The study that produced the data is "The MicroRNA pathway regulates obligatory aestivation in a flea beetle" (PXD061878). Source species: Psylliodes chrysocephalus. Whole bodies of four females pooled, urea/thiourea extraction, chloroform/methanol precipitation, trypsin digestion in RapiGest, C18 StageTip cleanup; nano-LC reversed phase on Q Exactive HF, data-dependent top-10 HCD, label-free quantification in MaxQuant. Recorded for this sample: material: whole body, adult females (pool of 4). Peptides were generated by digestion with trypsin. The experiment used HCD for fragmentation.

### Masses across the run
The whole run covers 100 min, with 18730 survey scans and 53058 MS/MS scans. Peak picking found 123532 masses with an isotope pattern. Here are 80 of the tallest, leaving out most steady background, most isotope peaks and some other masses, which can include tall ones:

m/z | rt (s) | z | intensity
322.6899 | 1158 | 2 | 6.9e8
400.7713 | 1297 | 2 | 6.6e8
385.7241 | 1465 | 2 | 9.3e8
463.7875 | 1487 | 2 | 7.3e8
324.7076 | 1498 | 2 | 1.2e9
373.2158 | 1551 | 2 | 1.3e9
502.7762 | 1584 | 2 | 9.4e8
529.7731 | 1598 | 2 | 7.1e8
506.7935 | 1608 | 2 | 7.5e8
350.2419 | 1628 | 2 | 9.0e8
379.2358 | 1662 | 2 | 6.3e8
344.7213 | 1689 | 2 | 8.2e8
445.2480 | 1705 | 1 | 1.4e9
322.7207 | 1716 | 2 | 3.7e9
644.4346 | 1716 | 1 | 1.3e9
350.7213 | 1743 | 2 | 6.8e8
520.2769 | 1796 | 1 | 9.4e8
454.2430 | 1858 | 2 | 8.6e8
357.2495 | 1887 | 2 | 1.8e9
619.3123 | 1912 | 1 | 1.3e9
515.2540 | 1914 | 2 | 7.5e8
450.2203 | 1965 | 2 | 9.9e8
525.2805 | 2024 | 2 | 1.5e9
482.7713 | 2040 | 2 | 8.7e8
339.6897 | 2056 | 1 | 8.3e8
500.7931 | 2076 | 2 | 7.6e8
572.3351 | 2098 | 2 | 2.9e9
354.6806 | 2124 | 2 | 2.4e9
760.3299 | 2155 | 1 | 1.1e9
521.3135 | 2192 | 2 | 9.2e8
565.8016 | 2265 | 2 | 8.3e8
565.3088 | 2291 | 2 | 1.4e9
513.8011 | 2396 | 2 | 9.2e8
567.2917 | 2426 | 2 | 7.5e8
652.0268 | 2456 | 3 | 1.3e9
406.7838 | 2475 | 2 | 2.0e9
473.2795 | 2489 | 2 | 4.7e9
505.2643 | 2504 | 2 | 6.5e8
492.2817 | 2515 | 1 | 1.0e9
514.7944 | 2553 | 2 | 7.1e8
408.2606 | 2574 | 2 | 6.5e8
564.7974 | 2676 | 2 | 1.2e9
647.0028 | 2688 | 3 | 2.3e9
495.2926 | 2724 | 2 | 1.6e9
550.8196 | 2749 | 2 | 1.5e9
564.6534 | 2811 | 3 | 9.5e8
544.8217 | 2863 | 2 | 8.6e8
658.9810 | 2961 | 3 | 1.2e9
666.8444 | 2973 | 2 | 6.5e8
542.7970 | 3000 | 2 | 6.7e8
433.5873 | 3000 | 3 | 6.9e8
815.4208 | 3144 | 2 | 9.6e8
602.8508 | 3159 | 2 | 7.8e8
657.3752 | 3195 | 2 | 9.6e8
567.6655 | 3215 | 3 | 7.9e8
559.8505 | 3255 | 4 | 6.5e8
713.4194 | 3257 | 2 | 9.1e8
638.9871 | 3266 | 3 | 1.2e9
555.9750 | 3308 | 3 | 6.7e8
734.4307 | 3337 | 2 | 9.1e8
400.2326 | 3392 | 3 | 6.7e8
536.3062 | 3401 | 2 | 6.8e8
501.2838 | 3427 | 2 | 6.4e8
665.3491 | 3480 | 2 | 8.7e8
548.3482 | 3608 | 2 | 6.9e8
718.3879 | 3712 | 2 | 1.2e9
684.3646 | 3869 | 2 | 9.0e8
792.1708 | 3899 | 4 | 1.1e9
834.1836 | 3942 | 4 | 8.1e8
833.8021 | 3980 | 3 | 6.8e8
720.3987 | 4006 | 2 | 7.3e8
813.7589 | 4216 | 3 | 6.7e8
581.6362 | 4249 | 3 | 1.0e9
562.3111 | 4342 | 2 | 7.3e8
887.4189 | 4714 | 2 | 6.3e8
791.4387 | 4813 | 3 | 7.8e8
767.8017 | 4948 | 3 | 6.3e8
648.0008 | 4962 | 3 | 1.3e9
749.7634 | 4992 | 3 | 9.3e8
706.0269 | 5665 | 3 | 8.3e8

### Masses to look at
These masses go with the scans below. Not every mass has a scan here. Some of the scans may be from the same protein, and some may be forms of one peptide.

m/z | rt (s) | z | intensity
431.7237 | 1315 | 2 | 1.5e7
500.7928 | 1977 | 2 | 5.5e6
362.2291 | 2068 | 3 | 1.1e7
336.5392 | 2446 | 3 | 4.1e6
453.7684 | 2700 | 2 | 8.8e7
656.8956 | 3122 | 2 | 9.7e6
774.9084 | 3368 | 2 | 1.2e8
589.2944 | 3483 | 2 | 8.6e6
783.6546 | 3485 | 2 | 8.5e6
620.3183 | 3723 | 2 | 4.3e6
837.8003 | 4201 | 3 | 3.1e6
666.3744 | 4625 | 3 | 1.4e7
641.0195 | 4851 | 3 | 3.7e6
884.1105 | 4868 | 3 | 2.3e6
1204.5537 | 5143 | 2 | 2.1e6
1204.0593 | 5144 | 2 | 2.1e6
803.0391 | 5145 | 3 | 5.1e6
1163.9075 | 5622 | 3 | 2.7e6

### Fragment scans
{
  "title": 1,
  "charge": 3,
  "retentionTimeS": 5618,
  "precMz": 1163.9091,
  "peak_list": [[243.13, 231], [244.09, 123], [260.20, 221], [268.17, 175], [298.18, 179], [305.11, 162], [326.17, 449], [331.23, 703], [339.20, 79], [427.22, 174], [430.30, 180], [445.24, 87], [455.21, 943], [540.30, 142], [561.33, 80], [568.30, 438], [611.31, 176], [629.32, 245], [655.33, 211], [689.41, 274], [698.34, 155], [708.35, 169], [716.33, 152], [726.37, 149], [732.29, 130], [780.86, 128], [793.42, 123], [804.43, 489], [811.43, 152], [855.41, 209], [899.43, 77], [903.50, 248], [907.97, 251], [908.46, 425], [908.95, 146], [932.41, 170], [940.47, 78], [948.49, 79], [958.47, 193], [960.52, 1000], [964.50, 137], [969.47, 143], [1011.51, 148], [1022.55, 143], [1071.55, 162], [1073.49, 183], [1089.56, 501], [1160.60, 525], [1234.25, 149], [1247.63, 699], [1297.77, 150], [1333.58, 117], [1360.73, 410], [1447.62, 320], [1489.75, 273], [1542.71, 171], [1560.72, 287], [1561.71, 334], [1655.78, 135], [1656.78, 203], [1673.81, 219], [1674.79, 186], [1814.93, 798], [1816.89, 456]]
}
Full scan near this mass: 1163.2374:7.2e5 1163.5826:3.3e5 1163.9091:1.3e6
Best hit: IEEGTVSLEDMENIIPDIELSAEGVDQMVALK as its M+2 isotope
Probability correct: 0.99
From: PWWP domain-containing protein (PSYICH_LOCUS14805, A0A9P0GLU6)
Fragment matches: y2 +LK at 260.20; y3 +A at 331.23; y4 +V at 430.30; y5 +M at 561.33; y6 +Q at 689.41; y7 +D at 804.43; y8 +V at 903.50; y9 +G at 960.52; y10 +E at 1089.56; y11 +A at 1160.60; y12 +S at 1247.63; y13 +L at 1360.73; y14 +E at 1489.75; y17 +PDI at 1814.93; y17^2 at 907.97; y18^2 +I at 964.50; b2 +IE at 243.13; b6 at 629.32; b9 +SLE at 958.47; b10 +D at 1073.49; b12 +ME at 1333.58; b13 +N at 1447.62; b14 +I at 1560.72; b15 +I at 1673.81; y10-18 at 1071.55; y15-17^2 at 793.42; b6-18 at 611.31; b7-18 at 698.34; b8-18 at 811.43; b9-18 at 940.47; b14-18 at 1542.71; b15-18 at 1655.78; b15-17 at 1656.78; internal EN at 244.09; internal IPD at 326.17; internal PDIE at 455.21; internal PDIEL at 568.30; internal PDIELS at 655.33

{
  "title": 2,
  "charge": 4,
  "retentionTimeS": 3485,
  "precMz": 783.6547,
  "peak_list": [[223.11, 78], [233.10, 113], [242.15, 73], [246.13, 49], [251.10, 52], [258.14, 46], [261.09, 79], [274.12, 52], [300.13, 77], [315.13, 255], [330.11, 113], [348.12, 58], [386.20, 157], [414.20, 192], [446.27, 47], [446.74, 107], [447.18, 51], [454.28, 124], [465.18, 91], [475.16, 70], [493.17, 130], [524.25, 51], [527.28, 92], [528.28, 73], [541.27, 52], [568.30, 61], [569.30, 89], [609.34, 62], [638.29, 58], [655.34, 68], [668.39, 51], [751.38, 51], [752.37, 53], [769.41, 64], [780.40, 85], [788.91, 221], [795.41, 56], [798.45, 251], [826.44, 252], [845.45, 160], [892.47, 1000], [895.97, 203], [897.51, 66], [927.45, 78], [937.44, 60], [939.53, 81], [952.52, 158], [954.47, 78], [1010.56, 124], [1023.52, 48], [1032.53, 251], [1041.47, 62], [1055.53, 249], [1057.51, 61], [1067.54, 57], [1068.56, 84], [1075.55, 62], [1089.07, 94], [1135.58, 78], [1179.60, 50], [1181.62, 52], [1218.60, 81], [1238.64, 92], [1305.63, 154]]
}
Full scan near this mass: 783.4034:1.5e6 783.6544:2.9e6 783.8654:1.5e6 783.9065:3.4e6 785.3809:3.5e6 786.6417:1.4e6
Best hit: AENVLQNGQIC(+57.02)LTLGGDHSIAIGTVDAHVK as its M+1 isotope
Probability correct: 0.99
From: Arginase (PSYICH_LOCUS5618, A0A9P0G702)
Fragment matches: y4 at 454.28; y5 +D at 569.30; y8 +GTV at 826.44; y9 +I at 939.53; y10 +A at 1010.56; y16^2 at 788.91; y17^2 +L at 845.45; y18^2 +T at 895.97; y19^2 +L at 952.52; y20^2 +C(+57.02) at 1032.53; y21^2 +I at 1089.07; y24^2 +NGQ at 1238.64; b3 +AEN at 315.13; b4 +V at 414.20; b5 +L at 527.28; b6 +Q at 655.34; b9 +NGQ at 954.47; b10 +I at 1067.54; y16-17^2 at 780.40; y20-18^2 at 1023.52; b7-18 at 751.38; b7-17 at 752.37; b9-17 at 937.44; a4 at 386.20; internal LQ at 242.15; internal IC(+57.02)-28 at 246.13; internal GTV at 258.14; internal IC(+57.02) at 274.12; internal QNG at 300.13

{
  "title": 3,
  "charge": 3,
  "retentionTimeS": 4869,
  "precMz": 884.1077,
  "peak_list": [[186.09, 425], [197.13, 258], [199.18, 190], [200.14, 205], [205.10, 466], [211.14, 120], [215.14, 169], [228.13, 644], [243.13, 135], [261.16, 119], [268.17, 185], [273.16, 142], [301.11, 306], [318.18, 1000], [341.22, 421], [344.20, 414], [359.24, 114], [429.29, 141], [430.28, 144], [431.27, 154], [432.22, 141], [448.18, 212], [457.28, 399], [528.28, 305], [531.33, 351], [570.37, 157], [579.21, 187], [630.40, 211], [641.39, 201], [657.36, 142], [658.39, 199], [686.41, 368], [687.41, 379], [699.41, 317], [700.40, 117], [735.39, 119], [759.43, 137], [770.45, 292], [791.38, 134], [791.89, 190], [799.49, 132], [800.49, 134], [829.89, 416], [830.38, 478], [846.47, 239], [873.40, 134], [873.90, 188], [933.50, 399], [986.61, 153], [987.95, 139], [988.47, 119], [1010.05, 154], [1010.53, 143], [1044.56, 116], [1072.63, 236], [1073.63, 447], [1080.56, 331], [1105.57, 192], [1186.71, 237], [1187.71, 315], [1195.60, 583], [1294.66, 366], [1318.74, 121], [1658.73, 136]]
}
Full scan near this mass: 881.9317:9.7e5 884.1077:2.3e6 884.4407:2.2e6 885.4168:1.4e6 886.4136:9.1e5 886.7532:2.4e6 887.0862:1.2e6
Best hit: no confident match

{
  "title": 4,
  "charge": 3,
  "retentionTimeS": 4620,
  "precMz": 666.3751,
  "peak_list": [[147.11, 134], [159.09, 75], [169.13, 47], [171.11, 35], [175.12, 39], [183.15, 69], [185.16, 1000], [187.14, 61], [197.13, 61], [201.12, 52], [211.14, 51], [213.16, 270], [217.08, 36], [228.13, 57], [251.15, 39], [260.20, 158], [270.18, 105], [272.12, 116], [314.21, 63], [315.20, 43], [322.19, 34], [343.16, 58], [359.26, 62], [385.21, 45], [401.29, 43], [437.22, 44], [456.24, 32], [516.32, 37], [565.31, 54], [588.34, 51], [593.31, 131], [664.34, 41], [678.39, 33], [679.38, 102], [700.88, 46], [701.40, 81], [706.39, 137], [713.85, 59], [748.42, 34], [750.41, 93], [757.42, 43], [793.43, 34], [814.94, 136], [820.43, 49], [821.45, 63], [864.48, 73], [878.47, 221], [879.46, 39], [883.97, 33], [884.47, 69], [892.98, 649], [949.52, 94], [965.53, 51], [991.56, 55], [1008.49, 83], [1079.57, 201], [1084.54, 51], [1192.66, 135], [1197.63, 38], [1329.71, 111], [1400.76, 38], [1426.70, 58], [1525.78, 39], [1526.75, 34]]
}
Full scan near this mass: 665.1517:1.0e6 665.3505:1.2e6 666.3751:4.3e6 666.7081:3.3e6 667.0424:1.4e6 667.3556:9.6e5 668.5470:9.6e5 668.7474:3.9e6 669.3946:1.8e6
Best hit: VIGVDLAHINTYLNDVLK
Probability correct: 0.99
From: E3 UFM1-protein ligase 1 homolog (PSYICH_LOCUS14566, A0A9P0GMH9)
Fragment matches: y1 +K at 147.11; y2 +L at 260.20; y3 +V at 359.26; y5 +ND at 588.34; y7 +YL at 864.48; y8 +T at 965.53; y9 +N at 1079.57; y10 +I at 1192.66; y11 +H at 1329.71; y12 +A at 1400.76; y12^2 at 700.88; y13^2 +L at 757.42; y14^2 +D at 814.94; y16^2 +GV at 892.98; y17^2 +I at 949.52; b2 +VI at 213.16; b3 +G at 270.18; y13-18^2 at 748.42; y16-18^2 at 883.97; y16-17^2 at 884.47; a2 at 185.16; internal IG at 171.11; internal IN at 228.13; internal HI at 251.15; internal GVD at 272.12; internal LAH at 322.19; internal LND at 343.16; internal IGVD at 385.21; internal DLAH at 437.22

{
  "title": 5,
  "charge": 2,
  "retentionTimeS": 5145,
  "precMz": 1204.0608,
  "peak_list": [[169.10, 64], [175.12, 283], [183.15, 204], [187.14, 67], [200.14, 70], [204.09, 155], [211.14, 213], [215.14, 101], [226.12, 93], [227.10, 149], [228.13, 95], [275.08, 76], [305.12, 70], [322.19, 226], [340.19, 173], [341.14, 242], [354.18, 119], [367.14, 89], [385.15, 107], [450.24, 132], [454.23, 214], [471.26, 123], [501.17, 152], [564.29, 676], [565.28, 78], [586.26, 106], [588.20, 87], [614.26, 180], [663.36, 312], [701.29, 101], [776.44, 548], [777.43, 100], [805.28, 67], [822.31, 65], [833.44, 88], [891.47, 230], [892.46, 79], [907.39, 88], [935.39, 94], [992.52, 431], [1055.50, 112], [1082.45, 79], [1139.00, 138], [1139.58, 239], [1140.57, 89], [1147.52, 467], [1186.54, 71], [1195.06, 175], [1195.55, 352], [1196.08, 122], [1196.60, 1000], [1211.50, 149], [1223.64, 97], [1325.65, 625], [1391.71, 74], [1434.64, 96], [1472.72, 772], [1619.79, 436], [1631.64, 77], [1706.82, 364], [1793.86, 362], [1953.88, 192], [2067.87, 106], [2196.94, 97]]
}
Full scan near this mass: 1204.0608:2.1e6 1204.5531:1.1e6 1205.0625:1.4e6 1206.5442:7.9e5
Best hit: LPENC(+57.02)SSFFEGFTDLVNQFR
Probability correct: 0.99
From: PWWP domain-containing protein (PSYICH_LOCUS14805, A0A9P0GLU6)
Fragment matches: y1 +R at 175.12; y2 +F at 322.19; y3 +Q at 450.24; y4 +N at 564.29; y5 +V at 663.36; y6 +L at 776.44; y7 +D at 891.47; y8 +T at 992.52; y9 +F at 1139.58; y10 +G at 1196.60; y11 +E at 1325.65; y12 +F at 1472.72; y13 +F at 1619.79; y14 +S at 1706.82; y15 +S at 1793.86; y16 +C(+57.02) at 1953.88; y18 +EN at 2196.94; y19^2 +P at 1147.52; b2 +LP at 211.14; b3 +E at 340.19; b4 +N at 454.23; b5 +C(+57.02) at 614.26; b6 +S at 701.29; b8 +SF at 935.39; b9 +F at 1082.45; b10 +E at 1211.50; y19-17^2 at 1139.00; a2 at 183.15; parent-18^2 at 1195.06; parent-17^2 at 1195.55; internal PE at 227.10; internal NC(+57.02) at 275.08; internal PEN at 341.14; internal PENC(+57.02) at 501.17; internal PENC(+57.02)S at 588.20

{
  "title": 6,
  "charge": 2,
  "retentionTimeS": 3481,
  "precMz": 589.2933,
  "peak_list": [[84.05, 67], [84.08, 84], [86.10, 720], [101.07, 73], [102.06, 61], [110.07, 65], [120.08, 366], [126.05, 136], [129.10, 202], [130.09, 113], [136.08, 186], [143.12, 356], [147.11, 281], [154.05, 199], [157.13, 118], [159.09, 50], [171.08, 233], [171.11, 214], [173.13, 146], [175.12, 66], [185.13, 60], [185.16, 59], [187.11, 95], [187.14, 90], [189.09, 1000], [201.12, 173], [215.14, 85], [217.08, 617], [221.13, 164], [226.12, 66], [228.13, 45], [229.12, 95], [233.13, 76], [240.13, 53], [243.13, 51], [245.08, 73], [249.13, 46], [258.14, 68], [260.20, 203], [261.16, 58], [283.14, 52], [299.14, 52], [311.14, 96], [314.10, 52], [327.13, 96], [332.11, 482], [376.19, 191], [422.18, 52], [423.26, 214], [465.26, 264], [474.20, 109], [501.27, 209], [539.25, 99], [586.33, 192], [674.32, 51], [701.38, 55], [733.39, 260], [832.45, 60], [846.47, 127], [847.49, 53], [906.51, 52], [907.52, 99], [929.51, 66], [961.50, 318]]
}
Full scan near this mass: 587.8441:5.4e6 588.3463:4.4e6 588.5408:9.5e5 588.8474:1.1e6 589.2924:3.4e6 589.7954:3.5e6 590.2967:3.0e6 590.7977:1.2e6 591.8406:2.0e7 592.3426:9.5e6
Best hit: SEDLFYYLK
Probability correct: 0.99
From: PWWP domain-containing protein (PSYICH_LOCUS14805, A0A9P0GLU6)
Fragment matches: y1 +K at 147.11; y2 +L at 260.20; y3 +Y at 423.26; y4 +Y at 586.33; y5 +F at 733.39; y6 +L at 846.47; y7 +D at 961.50; b2 +SE at 217.08; b3 +D at 332.11; y1-18 at 129.10; y1-17 at 130.09; b3-18 at 314.10; a2 at 189.09; internal DL-28 at 201.12; internal DL at 229.12; internal ED at 245.08; internal LF at 261.16; internal FY-28 at 283.14; internal YY-28 at 299.14; internal FY at 311.14; internal YY at 327.13; internal DLF at 376.19; internal FYY at 474.20; internal DLFY at 539.25; imm(E-18) at 84.05; imm(K-17) at 84.08; imm(L/I) at 86.10; imm(E) at 102.06; imm(F) at 120.08; imm(Y) at 136.08

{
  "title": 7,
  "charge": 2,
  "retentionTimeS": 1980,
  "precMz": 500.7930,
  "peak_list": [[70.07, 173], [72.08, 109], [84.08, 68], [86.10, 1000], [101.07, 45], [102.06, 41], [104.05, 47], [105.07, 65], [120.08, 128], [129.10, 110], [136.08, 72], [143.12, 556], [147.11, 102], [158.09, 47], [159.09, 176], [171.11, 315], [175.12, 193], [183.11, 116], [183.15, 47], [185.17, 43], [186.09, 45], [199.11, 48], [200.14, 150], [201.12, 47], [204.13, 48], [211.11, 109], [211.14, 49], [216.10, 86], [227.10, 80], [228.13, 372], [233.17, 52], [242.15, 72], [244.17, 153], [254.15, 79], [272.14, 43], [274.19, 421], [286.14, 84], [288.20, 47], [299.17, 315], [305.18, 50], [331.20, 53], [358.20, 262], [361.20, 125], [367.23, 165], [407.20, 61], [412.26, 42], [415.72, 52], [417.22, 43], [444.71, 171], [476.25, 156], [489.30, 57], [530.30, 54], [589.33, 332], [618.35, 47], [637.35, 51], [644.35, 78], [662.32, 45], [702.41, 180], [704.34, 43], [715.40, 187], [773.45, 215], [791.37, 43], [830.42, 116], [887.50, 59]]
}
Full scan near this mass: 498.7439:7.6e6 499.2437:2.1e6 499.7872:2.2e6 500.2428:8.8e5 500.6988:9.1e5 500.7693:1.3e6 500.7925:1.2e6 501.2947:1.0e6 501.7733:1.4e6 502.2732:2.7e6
Best hit: LNALISDVR
Probability correct: 0.99
From: E3 UFM1-protein ligase 1 homolog (PSYICH_LOCUS14566, A0A9P0GMH9)
Fragment matches: y1 +R at 175.12; y2 +V at 274.19; y4 +SD at 476.25; y5 +I at 589.33; y6 +L at 702.41; y7 +A at 773.45; y8 +N at 887.50; b2 +LN at 228.13; b3 +A at 299.17; b4 +L at 412.26; y1-17 at 158.09; b2-17 at 211.11; a2 at 200.14; internal IS-18 at 183.11; internal NA at 186.09; internal IS at 201.12; imm(V) at 72.08; imm(L/I) at 86.10
Another precursor seems to contribute: GLDPEALTGK, charge 2, m/z 500.77; its peaks: y1 at 147.11; b2 at 171.11; y2 at 204.13; b3 at 286.14; y3 at 305.18; y5 at 489.30; y6 at 618.35; y7 at 715.40; y8 at 830.42

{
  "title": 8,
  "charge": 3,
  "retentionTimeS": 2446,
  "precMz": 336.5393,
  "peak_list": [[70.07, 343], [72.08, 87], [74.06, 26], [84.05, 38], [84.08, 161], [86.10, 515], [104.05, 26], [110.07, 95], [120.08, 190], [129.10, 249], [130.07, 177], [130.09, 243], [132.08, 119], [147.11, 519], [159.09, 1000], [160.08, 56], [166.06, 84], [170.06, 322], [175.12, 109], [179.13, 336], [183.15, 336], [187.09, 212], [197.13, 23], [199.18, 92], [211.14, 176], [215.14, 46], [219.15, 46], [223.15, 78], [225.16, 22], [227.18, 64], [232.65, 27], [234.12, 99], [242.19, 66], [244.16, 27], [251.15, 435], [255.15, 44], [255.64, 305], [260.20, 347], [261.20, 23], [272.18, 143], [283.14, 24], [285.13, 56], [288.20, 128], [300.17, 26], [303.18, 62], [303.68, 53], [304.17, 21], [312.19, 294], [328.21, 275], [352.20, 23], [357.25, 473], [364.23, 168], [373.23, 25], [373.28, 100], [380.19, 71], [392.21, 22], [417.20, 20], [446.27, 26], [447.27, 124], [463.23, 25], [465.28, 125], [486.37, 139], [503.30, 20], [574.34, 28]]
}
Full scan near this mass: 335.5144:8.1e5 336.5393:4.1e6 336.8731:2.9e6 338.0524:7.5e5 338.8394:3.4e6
Best hit: LHLTWPLK
Probability correct: 0.99
From: PWWP domain-containing protein (PSYICH_LOCUS14805, A0A9P0GLU6)
Fragment matches: y1 +K at 147.11; y1^2 at 74.06; y2 +L at 260.20; y3 +P at 357.25; y3^2 at 179.13; b2 +LH at 251.15; b3 +L at 364.23; b4 +T at 465.28; y1-18 at 129.10; y1-17 at 130.09; y2-18 at 242.19; b4-18 at 447.27; a2 at 223.15; internal PL-28 at 183.15; internal LT-18 at 197.13; internal PL at 211.14; internal LT at 215.14; internal HLT at 352.20; imm(P) at 70.07; imm(K-17) at 84.08; imm(L/I) at 86.10; imm(H) at 110.07; imm(W) at 159.09

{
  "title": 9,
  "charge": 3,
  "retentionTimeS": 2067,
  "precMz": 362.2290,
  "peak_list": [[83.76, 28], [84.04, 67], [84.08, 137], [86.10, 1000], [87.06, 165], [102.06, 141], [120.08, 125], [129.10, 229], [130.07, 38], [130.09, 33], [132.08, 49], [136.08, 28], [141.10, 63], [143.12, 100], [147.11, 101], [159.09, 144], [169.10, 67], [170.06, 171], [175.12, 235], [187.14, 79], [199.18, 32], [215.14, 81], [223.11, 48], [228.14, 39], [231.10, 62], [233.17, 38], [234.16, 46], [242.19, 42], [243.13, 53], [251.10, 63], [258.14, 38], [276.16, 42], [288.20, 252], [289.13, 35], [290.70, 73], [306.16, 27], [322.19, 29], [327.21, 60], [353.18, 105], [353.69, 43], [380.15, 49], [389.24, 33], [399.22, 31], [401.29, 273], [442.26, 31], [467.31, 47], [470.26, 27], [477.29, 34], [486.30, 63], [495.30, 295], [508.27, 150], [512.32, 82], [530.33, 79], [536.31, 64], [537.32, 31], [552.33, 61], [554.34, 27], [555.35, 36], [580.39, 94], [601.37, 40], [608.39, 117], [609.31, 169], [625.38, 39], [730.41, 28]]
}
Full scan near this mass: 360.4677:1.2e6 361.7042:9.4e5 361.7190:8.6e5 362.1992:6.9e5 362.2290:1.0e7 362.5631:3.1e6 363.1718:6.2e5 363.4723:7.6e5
Best hit: LKLEAELLR
Probability correct: 0.99
From: PWWP domain-containing protein (PSYICH_LOCUS14805, A0A9P0GLU6)
Fragment matches: y1 +R at 175.12; y2 +L at 288.20; y3 +L at 401.29; y4 +E at 530.33; y5 +A at 601.37; y6 +E at 730.41; y8^2 +KL at 486.30; b2 +LK at 242.19; b5 +LEA at 555.35; y4-18 at 512.32; y8-18^2 at 477.29; internal KLEA at 442.26; imm(E-18) at 84.04; imm(K-17) at 84.08; imm(L/I) at 86.10; imm(E) at 102.06

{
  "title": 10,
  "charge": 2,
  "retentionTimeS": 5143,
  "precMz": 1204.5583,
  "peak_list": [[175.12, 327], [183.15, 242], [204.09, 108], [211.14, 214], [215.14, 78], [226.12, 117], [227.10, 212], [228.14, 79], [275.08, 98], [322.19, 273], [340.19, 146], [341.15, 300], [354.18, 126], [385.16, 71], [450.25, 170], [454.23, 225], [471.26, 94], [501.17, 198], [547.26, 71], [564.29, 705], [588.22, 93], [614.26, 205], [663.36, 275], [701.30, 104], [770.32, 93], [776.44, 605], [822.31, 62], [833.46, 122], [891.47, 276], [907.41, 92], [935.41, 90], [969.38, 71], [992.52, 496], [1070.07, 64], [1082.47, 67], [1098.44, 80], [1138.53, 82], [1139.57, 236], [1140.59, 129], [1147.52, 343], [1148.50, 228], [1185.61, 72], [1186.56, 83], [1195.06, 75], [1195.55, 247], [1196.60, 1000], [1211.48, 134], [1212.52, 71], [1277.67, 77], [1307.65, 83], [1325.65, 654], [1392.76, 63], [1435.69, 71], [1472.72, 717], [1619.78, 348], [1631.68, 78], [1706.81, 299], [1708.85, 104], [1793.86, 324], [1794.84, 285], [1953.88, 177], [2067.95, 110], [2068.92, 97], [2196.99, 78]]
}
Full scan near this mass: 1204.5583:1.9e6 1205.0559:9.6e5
Best hit: LPENC(+57.02)SSFFEGFTDLVNQFR as its M+1 isotope
Probability correct: 0.99
From: PWWP domain-containing protein (PSYICH_LOCUS14805, A0A9P0GLU6)
Fragment matches: y1 +R at 175.12; y2 +F at 322.19; y3 +Q at 450.25; y4 +N at 564.29; y5 +V at 663.36; y6 +L at 776.44; y7 +D at 891.47; y8 +T at 992.52; y9 +F at 1139.57; y10 +G at 1196.60; y11 +E at 1325.65; y12 +F at 1472.72; y13 +F at 1619.78; y14 +S at 1706.81; y15 +S at 1793.86; y16 +C(+57.02) at 1953.88; y17 +N at 2067.95; y18 +E at 2196.99; y19^2 +P at 1147.52; b2 +LP at 211.14; b3 +E at 340.19; b4 +N at 454.23; b5 +C(+57.02) at 614.26; b6 +S at 701.30; b8 +SF at 935.41; b9 +F at 1082.47; b10 +E at 1211.48; b14 at 1631.68; y4-17 at 547.26; y11-18 at 1307.65; y19-18^2 at 1138.53; b7-18 at 770.32; b18-17 at 2068.92; a2 at 183.15; parent-18^2 at 1195.06; parent-17^2 at 1195.55; internal PE at 227.10; internal NC(+57.02) at 275.08; internal PEN at 341.15; internal PENC(+57.02) at 501.17

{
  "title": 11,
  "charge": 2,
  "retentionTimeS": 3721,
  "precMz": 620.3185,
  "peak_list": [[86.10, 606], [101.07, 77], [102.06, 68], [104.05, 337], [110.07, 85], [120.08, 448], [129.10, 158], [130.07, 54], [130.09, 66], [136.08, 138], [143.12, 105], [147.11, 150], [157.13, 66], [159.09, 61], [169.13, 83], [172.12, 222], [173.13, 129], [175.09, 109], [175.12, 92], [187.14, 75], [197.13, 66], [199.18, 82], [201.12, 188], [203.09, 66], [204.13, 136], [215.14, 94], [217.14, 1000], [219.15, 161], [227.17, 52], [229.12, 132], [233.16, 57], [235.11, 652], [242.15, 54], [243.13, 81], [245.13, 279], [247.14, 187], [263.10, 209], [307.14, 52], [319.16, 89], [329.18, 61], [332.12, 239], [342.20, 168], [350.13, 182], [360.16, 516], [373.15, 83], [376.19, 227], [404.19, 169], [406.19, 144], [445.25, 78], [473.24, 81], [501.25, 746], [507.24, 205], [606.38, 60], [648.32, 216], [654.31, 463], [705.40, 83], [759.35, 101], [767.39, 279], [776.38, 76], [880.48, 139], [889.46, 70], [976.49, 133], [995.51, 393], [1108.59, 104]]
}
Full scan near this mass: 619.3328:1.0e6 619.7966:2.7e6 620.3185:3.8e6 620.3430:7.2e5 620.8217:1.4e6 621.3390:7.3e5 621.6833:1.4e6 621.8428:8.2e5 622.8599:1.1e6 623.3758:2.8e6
Best hit: MLDLIFTSDGK
Probability correct: 0.99
From: E3 UFM1-protein ligase 1 homolog (PSYICH_LOCUS14566, A0A9P0GMH9)
Fragment matches: y1 +K at 147.11; y2 +G at 204.13; y3 +D at 319.16; y4 +S at 406.19; y5 +T at 507.24; y6 +F at 654.31; y7 +I at 767.39; y8 +L at 880.48; y9 +D at 995.51; y10 +L at 1108.59; b2 +ML at 245.13; b3 +D at 360.16; b4 +L at 473.24; y1-18 at 129.10; y1-17 at 130.09; a2 at 217.14; a4 at 445.25; internal LI-28 at 199.18; internal LD-28 at 201.12; internal LI at 227.17; internal LD at 229.12; internal LDL at 342.20; imm(L/I) at 86.10; imm(M) at 104.05; imm(F) at 120.08
Another precursor seems to contribute: DFSLQFPPC(+57.02)K, charge 2, m/z 619.80; its peaks: b2 at 263.10; y2 at 307.14; b3 at 350.13; y3 at 404.19; y4 at 501.25; y5 at 648.32; y6 at 776.38; y7 at 889.46; y8 at 976.49

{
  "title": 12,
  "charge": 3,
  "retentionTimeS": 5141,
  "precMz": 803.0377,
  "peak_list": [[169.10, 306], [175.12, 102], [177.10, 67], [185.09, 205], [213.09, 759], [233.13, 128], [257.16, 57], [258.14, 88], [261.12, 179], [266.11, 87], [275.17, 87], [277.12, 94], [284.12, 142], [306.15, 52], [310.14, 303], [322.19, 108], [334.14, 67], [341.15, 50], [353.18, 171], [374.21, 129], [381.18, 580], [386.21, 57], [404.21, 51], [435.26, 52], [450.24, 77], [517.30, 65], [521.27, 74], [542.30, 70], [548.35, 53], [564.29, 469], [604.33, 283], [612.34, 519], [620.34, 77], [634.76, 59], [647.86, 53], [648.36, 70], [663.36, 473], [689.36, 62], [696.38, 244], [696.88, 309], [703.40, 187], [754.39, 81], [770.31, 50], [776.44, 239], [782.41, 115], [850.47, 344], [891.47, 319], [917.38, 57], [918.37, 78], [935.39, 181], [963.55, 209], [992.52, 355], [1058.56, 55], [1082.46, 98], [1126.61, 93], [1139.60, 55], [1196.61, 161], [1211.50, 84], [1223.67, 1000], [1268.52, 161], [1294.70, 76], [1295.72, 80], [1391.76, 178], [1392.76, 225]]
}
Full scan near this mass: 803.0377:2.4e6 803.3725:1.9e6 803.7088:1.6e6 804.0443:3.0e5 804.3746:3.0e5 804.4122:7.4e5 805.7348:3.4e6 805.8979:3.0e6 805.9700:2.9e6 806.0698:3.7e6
Same neutral mass as scan 5, at another charge and at about the same time. Shared peaks include that scan's y2, y3, y4, y5, y6, y7, y8 and y10.
Best hit: LPENC(+57.02)SSFFEGFTDLVNQFR
Probability correct: 0.99
From: PWWP domain-containing protein (PSYICH_LOCUS14805, A0A9P0GLU6)
Fragment matches: y1 +R at 175.12; y2 +F at 322.19; y3 +Q at 450.24; y4 +N at 564.29; y5 +V at 663.36; y6 +L at 776.44; y7 +D at 891.47; y8 +T at 992.52; y10 +GF at 1196.61; b8 at 935.39; b9 +F at 1082.46; b10 +E at 1211.50; b11 +G at 1268.52; b7-18 at 770.31; b8-18 at 917.38; b8-17 at 918.37; internal FEG at 334.14; internal PEN at 341.15

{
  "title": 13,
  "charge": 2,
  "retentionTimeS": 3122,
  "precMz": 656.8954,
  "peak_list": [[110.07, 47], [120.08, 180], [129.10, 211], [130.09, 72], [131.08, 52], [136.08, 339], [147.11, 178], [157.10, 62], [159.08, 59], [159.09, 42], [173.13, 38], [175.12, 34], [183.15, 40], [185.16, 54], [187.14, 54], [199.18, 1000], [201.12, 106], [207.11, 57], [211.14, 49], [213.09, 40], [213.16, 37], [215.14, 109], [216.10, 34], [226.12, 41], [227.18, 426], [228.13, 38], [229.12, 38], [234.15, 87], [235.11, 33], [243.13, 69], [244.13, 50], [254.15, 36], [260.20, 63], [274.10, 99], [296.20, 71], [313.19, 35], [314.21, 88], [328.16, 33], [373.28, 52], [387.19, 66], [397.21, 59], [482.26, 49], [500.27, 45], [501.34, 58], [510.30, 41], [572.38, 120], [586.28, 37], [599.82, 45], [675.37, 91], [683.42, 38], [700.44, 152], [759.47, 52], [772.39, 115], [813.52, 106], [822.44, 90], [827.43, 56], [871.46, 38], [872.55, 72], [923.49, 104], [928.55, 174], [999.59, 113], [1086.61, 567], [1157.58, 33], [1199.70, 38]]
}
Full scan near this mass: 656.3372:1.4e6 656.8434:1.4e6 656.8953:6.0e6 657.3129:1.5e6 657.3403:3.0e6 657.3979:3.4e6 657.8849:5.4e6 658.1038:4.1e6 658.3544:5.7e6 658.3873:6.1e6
Best hit: LLSADIQAQLIK
Probability correct: 0.99
From: E3 UFM1-protein ligase 1 homolog (PSYICH_LOCUS14566, A0A9P0GMH9)
Fragment matches: y1 +K at 147.11; y2 +I at 260.20; y3 +L at 373.28; y4 +Q at 501.34; y5 +A at 572.38; y6 +Q at 700.44; y7 +I at 813.52; y8 +D at 928.55; y9 +A at 999.59; y10 +S at 1086.61; y11 +L at 1199.70; b2 +LL at 227.18; b3 +S at 314.21; b5 +AD at 500.27; y1-18 at 129.10; y1-17 at 130.09; b3-18 at 296.20; b5-18 at 482.26; b9-17 at 923.49; a2 at 199.18; internal SA-28 at 131.08; internal SA at 159.08; internal LS-28 at 173.13; internal LS at 201.12; internal DI at 229.12; internal SAD at 274.10; internal IQA at 313.19; internal QAQ at 328.16; internal LSAD at 387.19

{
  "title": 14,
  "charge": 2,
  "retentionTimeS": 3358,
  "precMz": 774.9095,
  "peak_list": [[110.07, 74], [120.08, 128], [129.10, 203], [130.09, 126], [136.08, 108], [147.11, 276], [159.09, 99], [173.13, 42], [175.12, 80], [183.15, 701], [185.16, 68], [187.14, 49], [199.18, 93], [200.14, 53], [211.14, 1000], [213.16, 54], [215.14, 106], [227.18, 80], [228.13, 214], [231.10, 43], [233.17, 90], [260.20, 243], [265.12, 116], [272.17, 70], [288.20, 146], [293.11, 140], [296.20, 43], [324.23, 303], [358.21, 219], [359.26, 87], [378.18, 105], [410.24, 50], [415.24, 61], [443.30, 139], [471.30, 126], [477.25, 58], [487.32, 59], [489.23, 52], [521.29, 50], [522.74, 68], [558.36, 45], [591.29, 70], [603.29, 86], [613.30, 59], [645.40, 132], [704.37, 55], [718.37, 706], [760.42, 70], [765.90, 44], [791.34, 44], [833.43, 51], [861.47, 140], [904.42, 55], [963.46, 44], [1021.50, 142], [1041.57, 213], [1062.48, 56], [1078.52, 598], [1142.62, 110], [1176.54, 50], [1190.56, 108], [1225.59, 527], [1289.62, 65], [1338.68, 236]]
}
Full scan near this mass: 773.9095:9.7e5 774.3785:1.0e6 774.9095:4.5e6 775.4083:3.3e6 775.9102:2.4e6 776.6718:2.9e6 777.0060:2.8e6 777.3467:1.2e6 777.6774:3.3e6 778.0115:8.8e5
Best hit: EYITPNQLVSDIR as its M+1 isotope
Probability correct: 0.70
From: E3 UFM1-protein ligase 1 homolog (PSYICH_LOCUS14566, A0A9P0GMH9), if the peptide is right
Fragment matches: y1 +R at 175.12; y2 +I at 288.20; y9 at 1041.57; y9^2 at 521.29; y10 +T at 1142.62; b2 +EY at 293.11; b4-18 at 489.23; a2 at 265.12; parent-17^2 at 765.90; imm(Y) at 136.08

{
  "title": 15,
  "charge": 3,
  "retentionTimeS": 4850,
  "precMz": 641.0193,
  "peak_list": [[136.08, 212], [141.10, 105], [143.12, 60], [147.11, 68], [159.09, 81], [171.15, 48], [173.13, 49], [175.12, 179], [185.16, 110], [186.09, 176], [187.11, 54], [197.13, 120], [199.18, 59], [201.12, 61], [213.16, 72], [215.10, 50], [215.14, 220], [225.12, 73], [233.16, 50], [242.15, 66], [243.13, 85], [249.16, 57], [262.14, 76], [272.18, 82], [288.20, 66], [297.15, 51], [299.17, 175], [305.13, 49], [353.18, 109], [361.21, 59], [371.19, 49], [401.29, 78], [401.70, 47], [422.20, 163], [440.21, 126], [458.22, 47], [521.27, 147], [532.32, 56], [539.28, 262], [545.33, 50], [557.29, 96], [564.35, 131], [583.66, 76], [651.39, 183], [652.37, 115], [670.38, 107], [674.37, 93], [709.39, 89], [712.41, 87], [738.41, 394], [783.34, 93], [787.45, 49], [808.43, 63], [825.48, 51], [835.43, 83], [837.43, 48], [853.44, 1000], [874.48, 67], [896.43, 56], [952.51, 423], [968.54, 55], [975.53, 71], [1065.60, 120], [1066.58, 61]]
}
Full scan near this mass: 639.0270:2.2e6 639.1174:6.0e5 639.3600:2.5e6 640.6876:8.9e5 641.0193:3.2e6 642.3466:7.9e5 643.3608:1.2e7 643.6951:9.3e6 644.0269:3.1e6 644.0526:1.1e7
Best hit: EIQSVLGQLVDSSYLIR as its M+1 isotope
Probability correct: 0.99
From: E3 UFM1-protein ligase 1 homolog (PSYICH_LOCUS14566, A0A9P0GMH9)
Fragment matches: y1 +R at 175.12; y2 +I at 288.20; y3 +L at 401.29; y4 +Y at 564.35; y5 +S at 651.39; y6 +S at 738.41; y7 +D at 853.44; y8 +V at 952.51; y9 +L at 1065.60; b2 +EI at 243.13; b3 +Q at 371.19; b4 +S at 458.22; b5 +V at 557.29; b6 +L at 670.38; b9 +GQL at 968.54; y7-18 at 835.43; b2-18 at 225.12; b3-18 at 353.18; b4-18 at 440.21; b5-18 at 539.28; b6-18 at 652.37; b7-18 at 709.39; a2 at 215.14; internal VL-28 at 185.16; internal GQ at 186.09; internal SV at 187.11; internal VL at 213.16; internal VD at 215.10; internal IQ at 242.15; internal LGQ at 299.17; imm(Y) at 136.08

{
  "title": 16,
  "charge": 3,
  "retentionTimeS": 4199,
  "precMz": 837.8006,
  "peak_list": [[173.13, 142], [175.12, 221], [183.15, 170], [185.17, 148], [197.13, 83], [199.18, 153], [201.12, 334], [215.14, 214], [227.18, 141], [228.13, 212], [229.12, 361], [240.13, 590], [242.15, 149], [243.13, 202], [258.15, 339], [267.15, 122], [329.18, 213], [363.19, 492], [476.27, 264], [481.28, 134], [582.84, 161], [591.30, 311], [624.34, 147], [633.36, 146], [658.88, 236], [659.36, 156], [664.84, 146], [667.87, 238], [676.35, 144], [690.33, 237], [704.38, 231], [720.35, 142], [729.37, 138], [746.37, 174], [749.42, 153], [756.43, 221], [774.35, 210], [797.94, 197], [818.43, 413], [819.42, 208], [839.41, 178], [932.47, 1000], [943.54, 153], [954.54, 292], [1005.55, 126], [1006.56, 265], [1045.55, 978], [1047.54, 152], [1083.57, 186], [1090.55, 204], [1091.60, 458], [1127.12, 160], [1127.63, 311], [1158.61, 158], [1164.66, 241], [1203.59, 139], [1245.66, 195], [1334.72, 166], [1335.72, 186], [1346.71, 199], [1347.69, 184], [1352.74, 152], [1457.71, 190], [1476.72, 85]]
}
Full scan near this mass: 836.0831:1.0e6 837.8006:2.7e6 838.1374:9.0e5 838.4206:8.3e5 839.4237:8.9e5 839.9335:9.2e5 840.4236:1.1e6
Best hit: GSLAGLTRPTPITSILNNIDISEK as its M+1 isotope
Probability correct: 0.99
From: E3 UFM1-protein ligase 1 homolog (PSYICH_LOCUS14566, A0A9P0GMH9)
Fragment matches: y3 +SEK at 363.19; y4 +I at 476.27; y5 +D at 591.30; y6 +I at 704.38; y7 +N at 818.43; y8 +N at 932.47; y9 +L at 1045.55; y11 +SI at 1245.66; y12 +T at 1346.71; y18^2 at 1006.56; y20^2 +GL at 1091.60; y21^2 +A at 1127.12; b3 +GSL at 258.15; b4 +A at 329.18; b8 at 756.43; b10 +PT at 954.54; b12 +PI at 1164.66; b12^2 at 582.84; b13^2 +T at 633.36; b14 +S at 1352.74; y12-18^2 at 664.84; b3-18 at 240.13; b6-18 at 481.28; b14-18 at 1334.72; b14-17 at 1335.72; b14-18^2 at 667.87; internal SL-28 at 173.13; internal LT-18 at 197.13; internal IL-28 at 199.18; internal SL at 201.12; internal LT at 215.14; internal IL at 227.18; internal LN at 228.13; internal ID at 229.12; internal LAG at 242.15; y21^2 M+1 at 1127.63

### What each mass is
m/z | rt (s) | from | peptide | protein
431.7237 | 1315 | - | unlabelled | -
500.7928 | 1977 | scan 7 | LNALISDVR | E3 UFM1-protein ligase 1 homolog (A0A9P0GMH9)
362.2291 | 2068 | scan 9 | LKLEAELLR | PWWP domain-containing protein (A0A9P0GLU6)
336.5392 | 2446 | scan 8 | LHLTWPLK | PWWP domain-containing protein (A0A9P0GLU6)
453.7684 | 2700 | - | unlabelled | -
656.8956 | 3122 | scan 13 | LLSADIQAQLIK | E3 UFM1-protein ligase 1 homolog (A0A9P0GMH9)
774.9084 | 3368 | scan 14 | EYITPNQLVSDIR as its M+1 isotope (uncertain) | E3 UFM1-protein ligase 1 homolog (A0A9P0GMH9), if the peptide is right
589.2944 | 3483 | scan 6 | SEDLFYYLK | PWWP domain-containing protein (A0A9P0GLU6)
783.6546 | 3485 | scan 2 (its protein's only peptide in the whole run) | AENVLQNGQIC(+57.02)LTLGGDHSIAIGTVDAHVK as its M+1 isotope | Arginase (A0A9P0G702) (rests on one peptide)
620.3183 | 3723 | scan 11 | MLDLIFTSDGK | E3 UFM1-protein ligase 1 homolog (A0A9P0GMH9)
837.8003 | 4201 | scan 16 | GSLAGLTRPTPITSILNNIDISEK as its M+1 isotope | E3 UFM1-protein ligase 1 homolog (A0A9P0GMH9)
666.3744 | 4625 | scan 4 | VIGVDLAHINTYLNDVLK | E3 UFM1-protein ligase 1 homolog (A0A9P0GMH9)
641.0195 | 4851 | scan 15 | EIQSVLGQLVDSSYLIR as its M+1 isotope | E3 UFM1-protein ligase 1 homolog (A0A9P0GMH9)
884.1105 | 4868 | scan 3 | unlabelled | -
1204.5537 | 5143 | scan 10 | LPENC(+57.02)SSFFEGFTDLVNQFR as its M+1 isotope | PWWP domain-containing protein (A0A9P0GLU6)
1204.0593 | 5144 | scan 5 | LPENC(+57.02)SSFFEGFTDLVNQFR | PWWP domain-containing protein (A0A9P0GLU6)
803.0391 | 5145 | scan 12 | LPENC(+57.02)SSFFEGFTDLVNQFR | PWWP domain-containing protein (A0A9P0GLU6)
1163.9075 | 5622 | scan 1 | IEEGTVSLEDMENIIPDIELSAEGVDQMVALK as its M+2 isotope | PWWP domain-containing protein (A0A9P0GLU6)

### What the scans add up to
- Scans 1, 5, 6, 8, 9, 10 and 12: 5 peptides of PWWP domain-containing protein (PSYICH_LOCUS14805, A0A9P0GLU6). These scans cover residues 49-57, 307-314, 339-370, 382-390 and 483-502 of its 565 residues.
- Scans 4, 7, 11, 13, 15 and 16: 6 peptides of E3 UFM1-protein ligase 1 homolog (PSYICH_LOCUS14566, A0A9P0GMH9). These scans cover residues 43-53, 84-101, 105-121, 192-215, 535-543 and 551-562 of its 764 residues. Scan 14 may belong here too.